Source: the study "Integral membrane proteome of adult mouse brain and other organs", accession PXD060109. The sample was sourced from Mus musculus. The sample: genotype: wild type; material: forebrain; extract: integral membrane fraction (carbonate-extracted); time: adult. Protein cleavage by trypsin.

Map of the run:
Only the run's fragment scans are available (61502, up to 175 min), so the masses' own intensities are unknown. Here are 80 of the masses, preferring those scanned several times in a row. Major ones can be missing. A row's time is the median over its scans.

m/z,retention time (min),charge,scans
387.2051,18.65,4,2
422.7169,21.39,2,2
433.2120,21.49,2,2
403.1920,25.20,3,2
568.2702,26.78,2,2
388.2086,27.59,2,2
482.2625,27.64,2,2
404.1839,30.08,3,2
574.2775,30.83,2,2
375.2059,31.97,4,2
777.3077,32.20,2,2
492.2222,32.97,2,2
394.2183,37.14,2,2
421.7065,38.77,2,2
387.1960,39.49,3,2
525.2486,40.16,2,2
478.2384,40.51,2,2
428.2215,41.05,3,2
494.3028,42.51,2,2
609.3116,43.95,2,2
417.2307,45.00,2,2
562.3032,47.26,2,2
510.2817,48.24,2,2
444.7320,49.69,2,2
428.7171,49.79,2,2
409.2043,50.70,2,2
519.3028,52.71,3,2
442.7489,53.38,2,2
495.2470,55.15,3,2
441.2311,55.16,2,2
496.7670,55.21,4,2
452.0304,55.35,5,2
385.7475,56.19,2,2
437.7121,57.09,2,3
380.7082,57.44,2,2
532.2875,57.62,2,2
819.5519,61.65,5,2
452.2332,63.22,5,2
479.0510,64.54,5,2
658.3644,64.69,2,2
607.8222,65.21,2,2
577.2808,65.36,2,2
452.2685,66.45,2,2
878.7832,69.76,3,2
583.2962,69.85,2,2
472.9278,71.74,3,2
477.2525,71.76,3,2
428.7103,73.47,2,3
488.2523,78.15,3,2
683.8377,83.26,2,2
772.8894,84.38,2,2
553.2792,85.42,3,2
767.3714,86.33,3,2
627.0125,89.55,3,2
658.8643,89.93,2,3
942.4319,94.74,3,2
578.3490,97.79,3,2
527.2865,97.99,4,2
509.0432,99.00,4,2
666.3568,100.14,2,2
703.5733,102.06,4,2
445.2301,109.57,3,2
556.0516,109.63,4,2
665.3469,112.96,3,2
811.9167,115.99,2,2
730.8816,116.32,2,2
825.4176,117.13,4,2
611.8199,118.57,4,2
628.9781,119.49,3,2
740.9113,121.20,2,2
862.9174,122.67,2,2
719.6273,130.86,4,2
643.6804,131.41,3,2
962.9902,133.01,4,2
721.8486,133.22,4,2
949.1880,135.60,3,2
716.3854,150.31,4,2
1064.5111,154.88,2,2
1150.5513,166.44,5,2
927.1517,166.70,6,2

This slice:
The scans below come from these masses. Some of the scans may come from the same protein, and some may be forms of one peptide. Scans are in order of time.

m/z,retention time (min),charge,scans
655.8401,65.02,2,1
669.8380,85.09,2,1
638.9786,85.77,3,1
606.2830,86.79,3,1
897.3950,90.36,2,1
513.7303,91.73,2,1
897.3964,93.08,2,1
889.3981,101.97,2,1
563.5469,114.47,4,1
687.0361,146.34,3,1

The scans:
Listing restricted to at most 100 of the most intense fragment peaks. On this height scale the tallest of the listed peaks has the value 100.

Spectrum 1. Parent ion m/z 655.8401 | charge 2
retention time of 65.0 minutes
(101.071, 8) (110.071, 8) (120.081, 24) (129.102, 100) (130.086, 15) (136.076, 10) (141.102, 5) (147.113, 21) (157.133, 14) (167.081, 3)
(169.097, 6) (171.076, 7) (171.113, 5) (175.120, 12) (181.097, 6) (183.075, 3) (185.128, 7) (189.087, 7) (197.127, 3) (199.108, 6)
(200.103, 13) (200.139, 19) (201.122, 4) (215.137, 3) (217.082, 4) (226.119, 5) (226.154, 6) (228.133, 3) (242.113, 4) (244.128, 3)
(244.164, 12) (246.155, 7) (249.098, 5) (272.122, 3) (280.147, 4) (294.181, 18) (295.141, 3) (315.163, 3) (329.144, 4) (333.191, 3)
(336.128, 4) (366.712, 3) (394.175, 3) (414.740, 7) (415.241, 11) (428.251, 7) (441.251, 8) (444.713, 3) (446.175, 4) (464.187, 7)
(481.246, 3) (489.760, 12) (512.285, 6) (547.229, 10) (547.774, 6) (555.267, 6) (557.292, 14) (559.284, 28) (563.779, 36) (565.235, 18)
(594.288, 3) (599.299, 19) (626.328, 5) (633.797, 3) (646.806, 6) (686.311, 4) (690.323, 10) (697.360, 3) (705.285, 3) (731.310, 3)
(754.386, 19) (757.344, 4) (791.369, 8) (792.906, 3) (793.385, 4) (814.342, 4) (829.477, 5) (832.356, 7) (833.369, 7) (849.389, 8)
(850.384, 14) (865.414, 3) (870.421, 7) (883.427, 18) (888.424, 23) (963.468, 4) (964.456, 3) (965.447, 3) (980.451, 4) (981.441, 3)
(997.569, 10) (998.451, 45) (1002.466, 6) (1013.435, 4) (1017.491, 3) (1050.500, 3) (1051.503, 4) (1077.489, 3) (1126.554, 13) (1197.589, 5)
First choice: IAKDEGANAFFK, probability 99%
From: ADP/ATP translocase 1 (Slc25a4, P48962)
Ion assignments: y1-H2O = 129.102, y9 = 998.451, y10²⁺ = 563.779, immonium F = 120.081, y1 = 147.113, y7 = 754.386, y11²⁺ = 599.299, y2 = 294.181, y8 = 883.427, y1-NH3 = 130.086, b5 = 557.292, a2 = 157.133, y10 = 1126.554, y3 = 441.251, b2 = 185.128, b9 = 870.421, b4 = 428.251, y10-NH3²⁺ = 555.267, y4 = 512.285, y11 = 1197.589, y5 = 626.328, y9-H2O = 980.451, y8-H2O = 865.414, internal AKD = 315.163, y6 = 697.360, y9-NH3 = 981.441, b10 = 1017.491

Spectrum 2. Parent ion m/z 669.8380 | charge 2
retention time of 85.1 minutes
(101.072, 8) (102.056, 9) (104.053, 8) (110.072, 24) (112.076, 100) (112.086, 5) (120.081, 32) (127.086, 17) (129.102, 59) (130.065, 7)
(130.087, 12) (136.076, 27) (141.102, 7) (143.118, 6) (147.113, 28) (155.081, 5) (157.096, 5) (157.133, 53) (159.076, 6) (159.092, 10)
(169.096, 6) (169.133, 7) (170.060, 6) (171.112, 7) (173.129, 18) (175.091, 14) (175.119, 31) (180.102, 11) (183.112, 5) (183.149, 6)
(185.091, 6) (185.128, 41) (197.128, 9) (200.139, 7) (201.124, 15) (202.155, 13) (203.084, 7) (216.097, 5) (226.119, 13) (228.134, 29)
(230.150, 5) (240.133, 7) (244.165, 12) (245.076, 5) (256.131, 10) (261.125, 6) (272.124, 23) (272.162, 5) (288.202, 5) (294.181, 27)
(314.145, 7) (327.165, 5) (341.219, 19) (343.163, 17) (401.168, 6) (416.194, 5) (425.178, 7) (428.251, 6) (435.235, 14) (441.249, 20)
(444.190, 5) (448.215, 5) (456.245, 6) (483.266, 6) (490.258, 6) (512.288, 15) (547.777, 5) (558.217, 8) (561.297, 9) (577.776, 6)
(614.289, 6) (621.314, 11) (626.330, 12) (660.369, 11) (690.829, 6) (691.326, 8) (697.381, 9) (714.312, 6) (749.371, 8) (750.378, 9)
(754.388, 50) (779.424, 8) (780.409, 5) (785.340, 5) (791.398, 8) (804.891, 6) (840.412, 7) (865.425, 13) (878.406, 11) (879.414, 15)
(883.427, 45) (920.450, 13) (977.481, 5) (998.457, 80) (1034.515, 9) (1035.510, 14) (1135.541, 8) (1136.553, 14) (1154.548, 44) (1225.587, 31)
Compared with scan 1, this peptide measures about 28.00 Da heavier. Recurring here: scan 1's y1, y2, y3, y4, y5, y7, y8 and y9. Shifted by that mass, divided by the ion's charge: scan 1's b4 to 456.245, y10 to 1154.548, y10²⁺ to 577.776, y11 to 1225.587.
First choice: IAK[Formyl]DEGANAFFK, probability 90%
From: ADP/ATP translocase 1 (Slc25a4, P48962)
Ion assignments: y9 = 998.457, y1-H2O = 129.102, a2 = 157.133, y7 = 754.388, y8 = 883.427, y10 = 1154.548, b2 = 185.128, immonium F = 120.081, y11 = 1225.587, y1 = 147.113, y2 = 294.181, y3 = 441.249, b3 = 341.219, internal AK[Formyl]D = 343.163, y4 = 512.288, y8-H2O = 865.425, y5 = 626.330, y1-NH3 = 130.087, immonium E = 102.056, internal GANA = 314.145, a4 = 428.251, y10²⁺ = 577.776, b4 = 456.245, internal K[Formyl]DE = 401.168

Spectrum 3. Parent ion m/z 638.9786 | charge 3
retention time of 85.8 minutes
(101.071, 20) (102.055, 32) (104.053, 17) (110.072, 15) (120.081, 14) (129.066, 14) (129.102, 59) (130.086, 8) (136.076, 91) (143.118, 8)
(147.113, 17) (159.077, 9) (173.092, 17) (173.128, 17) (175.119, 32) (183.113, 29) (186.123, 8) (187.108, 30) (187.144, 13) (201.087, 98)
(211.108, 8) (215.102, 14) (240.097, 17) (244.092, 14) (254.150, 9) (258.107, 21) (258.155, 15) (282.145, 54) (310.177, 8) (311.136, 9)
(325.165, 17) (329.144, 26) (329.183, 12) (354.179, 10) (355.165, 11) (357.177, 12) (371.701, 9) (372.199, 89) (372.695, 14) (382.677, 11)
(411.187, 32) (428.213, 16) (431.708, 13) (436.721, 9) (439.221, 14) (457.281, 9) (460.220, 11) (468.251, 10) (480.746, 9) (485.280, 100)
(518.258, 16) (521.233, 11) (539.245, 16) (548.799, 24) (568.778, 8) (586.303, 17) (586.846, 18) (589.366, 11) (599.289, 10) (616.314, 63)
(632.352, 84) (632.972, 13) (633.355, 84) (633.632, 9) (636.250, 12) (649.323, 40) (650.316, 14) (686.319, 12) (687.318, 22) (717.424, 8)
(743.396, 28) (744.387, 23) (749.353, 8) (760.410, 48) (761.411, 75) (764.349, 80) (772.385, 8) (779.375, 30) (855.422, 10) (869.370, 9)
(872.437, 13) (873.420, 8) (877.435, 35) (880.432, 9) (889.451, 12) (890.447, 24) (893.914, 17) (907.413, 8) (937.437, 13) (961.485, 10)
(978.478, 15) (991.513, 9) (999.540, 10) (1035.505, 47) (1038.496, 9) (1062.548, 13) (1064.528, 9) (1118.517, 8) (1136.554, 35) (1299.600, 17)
First choice: KGADIMYTGTLDC[Carbamidomethyl]WRK, probability 99%
From: ADP/ATP translocase 1 (Slc25a4, P48962)
Ion assignments: b5 = 485.280, immonium Y = 136.076, y5 = 764.349, b6 = 616.314, y1-H2O = 129.102, y8 = 1035.505, y4 = 649.323, y6 = 877.435, y9 = 1136.554, b7 = 779.375, y4²⁺ = 325.165, y1 = 147.113, immonium M = 104.053, y15²⁺ = 893.914, y10 = 1299.600, y8²⁺ = 518.258, y7 = 978.478, b3-H2O²⁺ = 120.081, internal GAD = 244.092, y10²⁺ = 650.316, y6²⁺ = 439.221, b8-H2O²⁺ = 431.708, precursor-H2O³⁺ = 632.972, b9 = 937.437, internal GADI = 357.177, b9-H2O²⁺ = 460.220, y5²⁺ = 382.677, b4-NH3 = 355.165, b5-NH3 = 468.251, b6-NH3 = 599.289, b4-H2O = 354.179, y7-H2O²⁺ = 480.746, b10 = 1038.496, b8 = 880.432, y1-NH3 = 130.086, y9²⁺ = 568.778, b2 = 186.123, y12²⁺ = 772.385

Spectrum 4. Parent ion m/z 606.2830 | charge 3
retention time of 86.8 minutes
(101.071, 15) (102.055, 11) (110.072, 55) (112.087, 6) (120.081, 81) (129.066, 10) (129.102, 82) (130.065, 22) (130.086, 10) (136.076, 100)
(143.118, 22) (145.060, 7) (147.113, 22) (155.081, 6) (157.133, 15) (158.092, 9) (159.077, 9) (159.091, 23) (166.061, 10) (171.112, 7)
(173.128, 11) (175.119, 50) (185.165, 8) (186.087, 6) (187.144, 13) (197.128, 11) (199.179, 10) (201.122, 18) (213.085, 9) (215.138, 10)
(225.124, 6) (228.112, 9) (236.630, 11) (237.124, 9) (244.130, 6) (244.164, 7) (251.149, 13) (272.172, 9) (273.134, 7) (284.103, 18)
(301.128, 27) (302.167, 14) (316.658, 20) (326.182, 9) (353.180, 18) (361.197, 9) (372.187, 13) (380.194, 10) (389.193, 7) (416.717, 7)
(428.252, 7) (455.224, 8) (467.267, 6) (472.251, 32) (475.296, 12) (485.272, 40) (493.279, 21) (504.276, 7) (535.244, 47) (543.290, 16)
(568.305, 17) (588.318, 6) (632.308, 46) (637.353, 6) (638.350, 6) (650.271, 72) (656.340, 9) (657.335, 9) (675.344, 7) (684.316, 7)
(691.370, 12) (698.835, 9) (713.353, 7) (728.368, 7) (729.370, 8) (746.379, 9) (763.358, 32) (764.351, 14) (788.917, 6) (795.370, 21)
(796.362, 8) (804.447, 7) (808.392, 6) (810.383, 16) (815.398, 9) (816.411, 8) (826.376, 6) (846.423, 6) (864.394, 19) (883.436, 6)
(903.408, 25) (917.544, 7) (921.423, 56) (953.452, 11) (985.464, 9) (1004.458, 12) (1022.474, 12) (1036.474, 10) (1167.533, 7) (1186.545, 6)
First choice: KGADIM[Oxidation]YTGTLDC[Propionamide]WR, probability 90%
From: ADP/ATP translocase 1 (Slc25a4, P48962)
Ion assignments: immonium Y = 136.076, b3-H2O²⁺ = 120.081, y4 = 650.271, y7 = 921.423, y1 = 175.119, y3 = 535.244, b6 = 632.308, b5 = 485.272, y5 = 763.358, y7-H2O = 903.408, immonium W = 159.091, b7 = 795.370, b6²⁺ = 316.658, y6 = 864.394, b6-CH4SO = 568.305, internal GA-CO = 101.071, b4 = 372.187, internal TL-CO = 187.144, y8-H2O = 1004.458, y8 = 1022.474, internal TL-H2O = 197.128, b10-H2O = 1036.474, internal TL = 215.138, internal GA = 129.066, y1-NH3 = 158.092, y2 = 361.197, internal TG = 159.077, y9-H2O = 1167.533, immonium R-NH3 = 112.087, b5-H2O = 467.267

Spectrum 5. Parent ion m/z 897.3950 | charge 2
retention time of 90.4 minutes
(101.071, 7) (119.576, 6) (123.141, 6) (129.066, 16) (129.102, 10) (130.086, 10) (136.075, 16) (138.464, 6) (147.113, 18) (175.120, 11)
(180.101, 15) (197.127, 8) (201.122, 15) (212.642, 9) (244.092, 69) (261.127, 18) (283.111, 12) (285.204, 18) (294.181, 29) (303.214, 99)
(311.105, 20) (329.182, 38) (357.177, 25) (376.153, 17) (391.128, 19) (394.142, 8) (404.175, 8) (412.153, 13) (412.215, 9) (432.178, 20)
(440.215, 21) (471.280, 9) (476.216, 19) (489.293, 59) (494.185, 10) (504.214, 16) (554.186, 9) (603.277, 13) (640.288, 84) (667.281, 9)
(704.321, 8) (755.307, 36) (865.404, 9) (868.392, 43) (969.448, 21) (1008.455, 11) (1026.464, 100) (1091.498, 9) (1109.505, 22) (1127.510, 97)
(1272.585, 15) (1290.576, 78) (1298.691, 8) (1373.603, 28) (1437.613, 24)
First choice: GADIM[Oxidation]YTGTLDC[Trioxidation]WRK, probability 90%
From: ADP/ATP translocase 1 (Slc25a4, P48962)
Ion assignments: y8 = 1026.464, y2 = 303.214, y9 = 1127.510, y4 = 640.288, y10 = 1290.576, b3 = 244.092, y3 = 489.293, y6 = 868.392, a4 = 329.182, y5 = 755.307, b4 = 357.177, y11 = 1437.613, y9-H2O = 1109.505, y7 = 969.448, b5-CH4SO = 440.215, internal M[Oxidation]Y = 311.105, y7-H2O²⁺ = 476.216, y1 = 147.113, internal IM[Oxidation] = 261.127, y2-H2O = 285.204, internal DIM[Oxidation] = 376.153, b2 = 129.066, b5 = 504.214, immonium Y = 136.075, internal M[Oxidation]YT = 412.153, b6-CH4SO = 603.277, internal M[Oxidation]Y-CO = 283.111, y8-H2O = 1008.455, y1-H2O = 129.102, y1-NH3 = 130.086, internal C[Trioxidation]WR = 494.185, b6 = 667.281, y3-H2O = 471.280, internal M[Oxidation]YT-H2O = 394.142, b7-CH4SO = 704.321, a2 = 101.071

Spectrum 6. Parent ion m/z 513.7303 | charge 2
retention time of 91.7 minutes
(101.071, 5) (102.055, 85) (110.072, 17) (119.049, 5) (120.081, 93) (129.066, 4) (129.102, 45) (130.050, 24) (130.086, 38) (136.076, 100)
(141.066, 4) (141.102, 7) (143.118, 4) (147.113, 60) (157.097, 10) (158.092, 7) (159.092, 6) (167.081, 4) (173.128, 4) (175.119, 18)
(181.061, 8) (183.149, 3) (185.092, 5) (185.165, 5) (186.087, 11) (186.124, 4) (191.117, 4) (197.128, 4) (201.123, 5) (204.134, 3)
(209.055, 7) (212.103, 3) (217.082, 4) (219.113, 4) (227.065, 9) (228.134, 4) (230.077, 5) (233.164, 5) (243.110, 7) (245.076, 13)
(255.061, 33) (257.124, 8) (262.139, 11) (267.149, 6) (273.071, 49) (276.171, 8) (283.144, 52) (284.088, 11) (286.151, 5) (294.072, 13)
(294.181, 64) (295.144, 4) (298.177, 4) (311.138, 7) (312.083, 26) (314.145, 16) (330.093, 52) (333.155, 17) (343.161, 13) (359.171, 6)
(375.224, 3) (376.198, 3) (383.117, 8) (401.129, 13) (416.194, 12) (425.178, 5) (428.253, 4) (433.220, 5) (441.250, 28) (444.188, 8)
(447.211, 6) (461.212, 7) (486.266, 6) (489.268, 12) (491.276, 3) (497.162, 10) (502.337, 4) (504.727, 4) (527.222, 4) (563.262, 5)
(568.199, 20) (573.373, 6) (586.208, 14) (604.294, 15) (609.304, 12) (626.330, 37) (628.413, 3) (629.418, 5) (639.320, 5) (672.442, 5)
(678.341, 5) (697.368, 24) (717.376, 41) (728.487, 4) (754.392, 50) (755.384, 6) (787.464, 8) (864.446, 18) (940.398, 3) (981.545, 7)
Against scan 2, the neutral mass is about 312.22 Da lighter. Recurring here: scan 2's y1, y2, y3, y5 and y7.
First choice: [Formyl]-DEGANAFFK, probability 85%
From: ADP/ATP translocase 1 (Slc25a4, P48962)
Ion assignments: immonium F = 120.081, immonium E = 102.055, y2 = 294.181, y1 = 147.113, b3 = 330.093, y7 = 754.392, b2 = 273.071, y1-H2O = 129.102, y1-NH3 = 130.086, y5 = 626.330, b2-H2O = 255.061, y3 = 441.250, b3-H2O = 312.083, y6 = 697.368, b6-H2O = 568.199, internal NAF = 333.155, internal GANA = 314.145, b6 = 586.208, b4 = 401.129, a2 = 245.076, y5-NH3 = 609.304, internal AN = 186.087, b5-H2O = 497.162, b4-H2O = 383.117, y2-H2O = 276.171, internal ANA = 257.124, internal GAN = 243.110, internal AN-CO = 158.092, internal FF-CO = 267.149, internal GA-CO = 101.071, precursor-H2O²⁺ = 504.727, internal GA = 129.066, internal AF = 219.113, internal AF-CO = 191.117, internal FF = 295.144

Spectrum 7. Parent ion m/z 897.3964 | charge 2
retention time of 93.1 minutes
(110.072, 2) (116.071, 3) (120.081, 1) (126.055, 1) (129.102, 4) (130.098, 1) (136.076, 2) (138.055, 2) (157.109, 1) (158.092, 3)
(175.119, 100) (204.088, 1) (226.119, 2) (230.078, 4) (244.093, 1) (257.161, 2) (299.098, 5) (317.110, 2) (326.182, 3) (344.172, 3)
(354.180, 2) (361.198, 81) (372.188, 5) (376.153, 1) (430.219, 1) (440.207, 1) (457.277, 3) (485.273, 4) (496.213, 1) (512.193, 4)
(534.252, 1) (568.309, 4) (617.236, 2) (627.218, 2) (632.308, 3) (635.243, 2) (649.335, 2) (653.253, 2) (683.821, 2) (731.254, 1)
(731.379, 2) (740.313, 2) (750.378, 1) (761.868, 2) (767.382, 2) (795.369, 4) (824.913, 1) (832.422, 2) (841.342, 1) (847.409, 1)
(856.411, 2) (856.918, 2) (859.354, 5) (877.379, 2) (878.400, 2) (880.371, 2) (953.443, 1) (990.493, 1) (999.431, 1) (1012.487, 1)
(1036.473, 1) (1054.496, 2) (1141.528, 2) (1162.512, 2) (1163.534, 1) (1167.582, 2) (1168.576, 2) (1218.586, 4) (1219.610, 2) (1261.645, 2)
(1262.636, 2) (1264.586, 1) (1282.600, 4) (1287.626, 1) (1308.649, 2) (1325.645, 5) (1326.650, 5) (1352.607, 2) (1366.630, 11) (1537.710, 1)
Against scan 4, this peptide measures about 23.05 Da lighter. Shared peaks include that scan's b4, b5, b6, b7, y1 and y2. Moved by the same mass: that scan's y3 to 512.193, y4 to 627.218, y5 to 740.313, y6 to 841.342, y8 to 999.431.
First choice: KGADIM[Oxidation]YTGTLDC[Trioxidation]WR, probability 90%
From: ADP/ATP translocase 1 (Slc25a4, P48962)
Ion assignments: y1 = 175.119, y2 = 361.198, b4 = 372.188, b12 = 1282.600, b5 = 485.273, b6-CH4SO = 568.309, y3 = 512.193, b7 = 795.369, b6 = 632.308, y1-NH3 = 158.092, y2-NH3 = 344.172, a5 = 457.277, y4 = 627.218, b3 = 257.161, b8-H2O = 878.400, b10 = 1054.496, b11+i = 1168.576, b4-H2O = 354.180, immonium Y = 136.076, b11 = 1167.582, b8-CH4SO = 832.422, y7-H2O = 880.371, y5 = 740.313, a7 = 767.382, y8 = 999.431, internal GAD = 244.093, y6 = 841.342, b10-H2O = 1036.473, b12-H2O = 1264.586, b9 = 953.443, b10-CH4SO = 990.493, internal DIM[Oxidation] = 376.153, y1-H2O = 157.109, b8-NH3²⁺ = 440.207

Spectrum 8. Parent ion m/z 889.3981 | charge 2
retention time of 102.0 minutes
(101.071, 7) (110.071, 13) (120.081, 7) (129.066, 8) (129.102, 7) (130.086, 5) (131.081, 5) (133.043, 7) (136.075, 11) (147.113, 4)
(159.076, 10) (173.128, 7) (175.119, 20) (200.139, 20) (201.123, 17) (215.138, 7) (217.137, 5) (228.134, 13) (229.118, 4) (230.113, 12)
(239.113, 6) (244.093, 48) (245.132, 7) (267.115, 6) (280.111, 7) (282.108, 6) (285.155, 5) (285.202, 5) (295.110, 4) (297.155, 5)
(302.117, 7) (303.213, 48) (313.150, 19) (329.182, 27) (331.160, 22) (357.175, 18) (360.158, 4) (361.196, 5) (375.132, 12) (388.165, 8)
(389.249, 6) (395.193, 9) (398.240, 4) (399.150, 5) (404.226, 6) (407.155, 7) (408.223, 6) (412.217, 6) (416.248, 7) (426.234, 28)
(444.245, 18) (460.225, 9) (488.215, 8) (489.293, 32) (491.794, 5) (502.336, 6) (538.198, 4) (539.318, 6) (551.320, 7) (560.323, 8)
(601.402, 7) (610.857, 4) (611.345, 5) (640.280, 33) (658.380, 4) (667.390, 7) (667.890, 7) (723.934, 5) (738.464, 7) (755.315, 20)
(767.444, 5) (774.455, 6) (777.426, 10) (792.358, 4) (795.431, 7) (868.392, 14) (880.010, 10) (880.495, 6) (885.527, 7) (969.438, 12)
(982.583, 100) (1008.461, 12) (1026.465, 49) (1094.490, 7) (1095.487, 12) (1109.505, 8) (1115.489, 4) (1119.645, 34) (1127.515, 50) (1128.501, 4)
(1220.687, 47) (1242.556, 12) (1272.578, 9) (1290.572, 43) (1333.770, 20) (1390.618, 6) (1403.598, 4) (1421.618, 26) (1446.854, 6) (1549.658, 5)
Relative to scan 5, this peptide measures about 15.99 Da lighter. Shared peaks include that scan's y3, y4, y5, y6, y7, y8, y9 and y10. Moved by the same mass: that scan's b5 to 488.215, y11 to 1421.618.
First choice: GADIMYTGTLDC[Trioxidation]WRK, probability 90%
From: ADP/ATP translocase 1 (Slc25a4, P48962)
Ion assignments: y9 = 1127.515, y8 = 1026.465, y2 = 303.213, b3 = 244.093, y10 = 1290.572, y4 = 640.280, y3 = 489.293, a4 = 329.182, y11 = 1421.618, y5 = 755.315, b4 = 357.175, y6 = 868.392, y8-H2O = 1008.461, y7 = 969.438, immonium Y = 136.075, y10-H2O = 1272.578, a5 = 460.225, b2 = 129.066, b5 = 488.215, y9-H2O = 1109.505, y1-H2O = 129.102, a2 = 101.071, y2-H2O = 285.202, y1-NH3 = 130.086, y1 = 147.113, internal DIM = 360.158, y11-H2O = 1403.598

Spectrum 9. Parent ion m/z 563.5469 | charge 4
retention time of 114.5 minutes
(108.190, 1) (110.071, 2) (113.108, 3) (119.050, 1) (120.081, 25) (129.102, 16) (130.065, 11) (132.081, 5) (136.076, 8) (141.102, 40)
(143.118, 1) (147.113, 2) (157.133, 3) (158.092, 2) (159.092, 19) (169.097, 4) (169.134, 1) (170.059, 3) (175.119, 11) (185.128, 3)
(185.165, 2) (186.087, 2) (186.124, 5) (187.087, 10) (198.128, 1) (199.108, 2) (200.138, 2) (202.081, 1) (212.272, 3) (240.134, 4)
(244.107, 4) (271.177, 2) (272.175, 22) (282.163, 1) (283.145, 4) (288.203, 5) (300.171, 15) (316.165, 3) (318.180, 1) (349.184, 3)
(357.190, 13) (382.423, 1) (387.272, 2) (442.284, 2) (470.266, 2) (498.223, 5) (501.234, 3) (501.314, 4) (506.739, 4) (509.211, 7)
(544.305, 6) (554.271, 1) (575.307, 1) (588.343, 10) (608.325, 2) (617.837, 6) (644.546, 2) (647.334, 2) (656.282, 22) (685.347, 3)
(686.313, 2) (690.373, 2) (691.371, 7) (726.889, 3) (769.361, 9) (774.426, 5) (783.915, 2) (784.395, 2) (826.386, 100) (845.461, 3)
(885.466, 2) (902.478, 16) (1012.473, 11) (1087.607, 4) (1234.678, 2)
Relative to scan 1, this peptide measures about 940.49 Da heavier. Shared peaks include scan 1's b2. Moved by the same mass: scan 1's y1 to 1087.607 (y9 here), y2 to 1234.678 (y10 here).
First choice: IAKDEGANAFFK[Carbamidomethyl]GAWSNVLR, probability 90%
From: ADP/ATP translocase 1 (Slc25a4, P48962)
Ion assignments: immonium F = 120.081, immonium W = 159.092, y8 = 902.478, y1 = 175.119, y5 = 588.343, y11²⁺ = 691.371, y10²⁺ = 617.837, y9²⁺ = 544.305, y2 = 288.203, y6 = 774.426, y4 = 501.314, y9 = 1087.607, b7 = 685.347, b2 = 185.128, a2 = 157.133, y12²⁺ = 726.889, y7 = 845.461, y3 = 387.272, y13²⁺ = 783.915, y1-NH3 = 158.092, y10 = 1234.678, y8-NH3 = 885.466, y2-NH3 = 271.177

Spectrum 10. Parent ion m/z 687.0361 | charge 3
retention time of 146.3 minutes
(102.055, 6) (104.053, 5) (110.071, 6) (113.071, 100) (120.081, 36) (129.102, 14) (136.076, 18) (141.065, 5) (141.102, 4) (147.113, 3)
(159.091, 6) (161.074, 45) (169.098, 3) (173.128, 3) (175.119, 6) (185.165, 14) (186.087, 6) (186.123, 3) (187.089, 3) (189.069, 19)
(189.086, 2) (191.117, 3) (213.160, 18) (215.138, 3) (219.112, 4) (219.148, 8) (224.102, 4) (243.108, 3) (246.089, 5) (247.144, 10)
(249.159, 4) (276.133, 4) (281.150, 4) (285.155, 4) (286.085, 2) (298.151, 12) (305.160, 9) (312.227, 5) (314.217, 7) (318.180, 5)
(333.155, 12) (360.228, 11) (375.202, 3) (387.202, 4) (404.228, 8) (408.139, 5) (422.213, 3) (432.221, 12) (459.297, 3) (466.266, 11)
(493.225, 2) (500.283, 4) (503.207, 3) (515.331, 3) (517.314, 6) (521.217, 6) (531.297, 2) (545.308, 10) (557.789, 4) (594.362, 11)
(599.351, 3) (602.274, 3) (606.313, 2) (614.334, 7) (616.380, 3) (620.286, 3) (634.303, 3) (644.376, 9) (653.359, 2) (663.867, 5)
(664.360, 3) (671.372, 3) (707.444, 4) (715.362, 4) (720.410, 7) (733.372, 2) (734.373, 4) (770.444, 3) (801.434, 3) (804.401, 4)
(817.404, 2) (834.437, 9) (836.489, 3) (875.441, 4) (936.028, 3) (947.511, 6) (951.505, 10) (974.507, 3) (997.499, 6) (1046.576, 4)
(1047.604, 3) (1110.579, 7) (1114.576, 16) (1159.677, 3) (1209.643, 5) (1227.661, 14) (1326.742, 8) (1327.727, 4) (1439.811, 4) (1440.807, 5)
First choice: GMGGAFVLVLYDEIKK[Carbamidomethyl]YV, probability 85%
From: ADP/ATP translocase 1 (Slc25a4, P48962)
Ion assignments: a2 = 161.074, immonium F = 120.081, b2 = 189.069, immonium Y = 136.076, y8 = 1114.576, y9 = 1227.661, internal GGAF = 333.155, y3 = 466.266, internal FVL = 360.228, y4 = 594.362, y7 = 951.505, y9²⁺ = 614.334, y11²⁺ = 720.410, internal GGA = 186.087, b6 = 521.217, immonium E = 102.055, y10²⁺ = 663.867, internal YDE = 408.139, internal VLV = 312.227, b3 = 246.089, y9-H2O = 1209.643, internal AFV = 318.180, immonium M = 104.053, y11+i = 1440.807, y11 = 1439.811, y2 = 281.150, internal GAF = 276.133, b8-H2O = 715.362, y5 = 707.444, y8²⁺ = 557.789, internal GAFV = 375.202, y6 = 836.489, internal FVLV = 459.297, b7-H2O = 602.274, b6-H2O = 503.207, b7 = 620.286, a6 = 493.225, b8 = 733.372

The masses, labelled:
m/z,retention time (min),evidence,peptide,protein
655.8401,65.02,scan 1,IAKDEGANAFFK,Slc25a4
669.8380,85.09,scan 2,IAK[Formyl]DEGANAFFK,Slc25a4
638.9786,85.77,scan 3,KGADIMYTGTLDC[Carbamidomethyl]WRK,Slc25a4
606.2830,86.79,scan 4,KGADIM[Oxidation]YTGTLDC[Propionamide]WR,Slc25a4
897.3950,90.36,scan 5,GADIM[Oxidation]YTGTLDC[Trioxidation]WRK,Slc25a4
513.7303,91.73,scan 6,[Formyl]-DEGANAFFK,Slc25a4
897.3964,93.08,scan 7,KGADIM[Oxidation]YTGTLDC[Trioxidation]WR,Slc25a4
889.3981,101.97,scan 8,GADIMYTGTLDC[Trioxidation]WRK,Slc25a4
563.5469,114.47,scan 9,IAKDEGANAFFK[Carbamidomethyl]GAWSNVLR,Slc25a4
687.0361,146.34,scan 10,GMGGAFVLVLYDEIKK[Carbamidomethyl]YV,Slc25a4

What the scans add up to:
- Scans 1, 2, 3, 4, 5, 6, 7, 8, 9 and 10: 7 peptides of ADP/ATP translocase 1 (Slc25a4, P48962). These scans cover residues 245-298 of its 298 residues.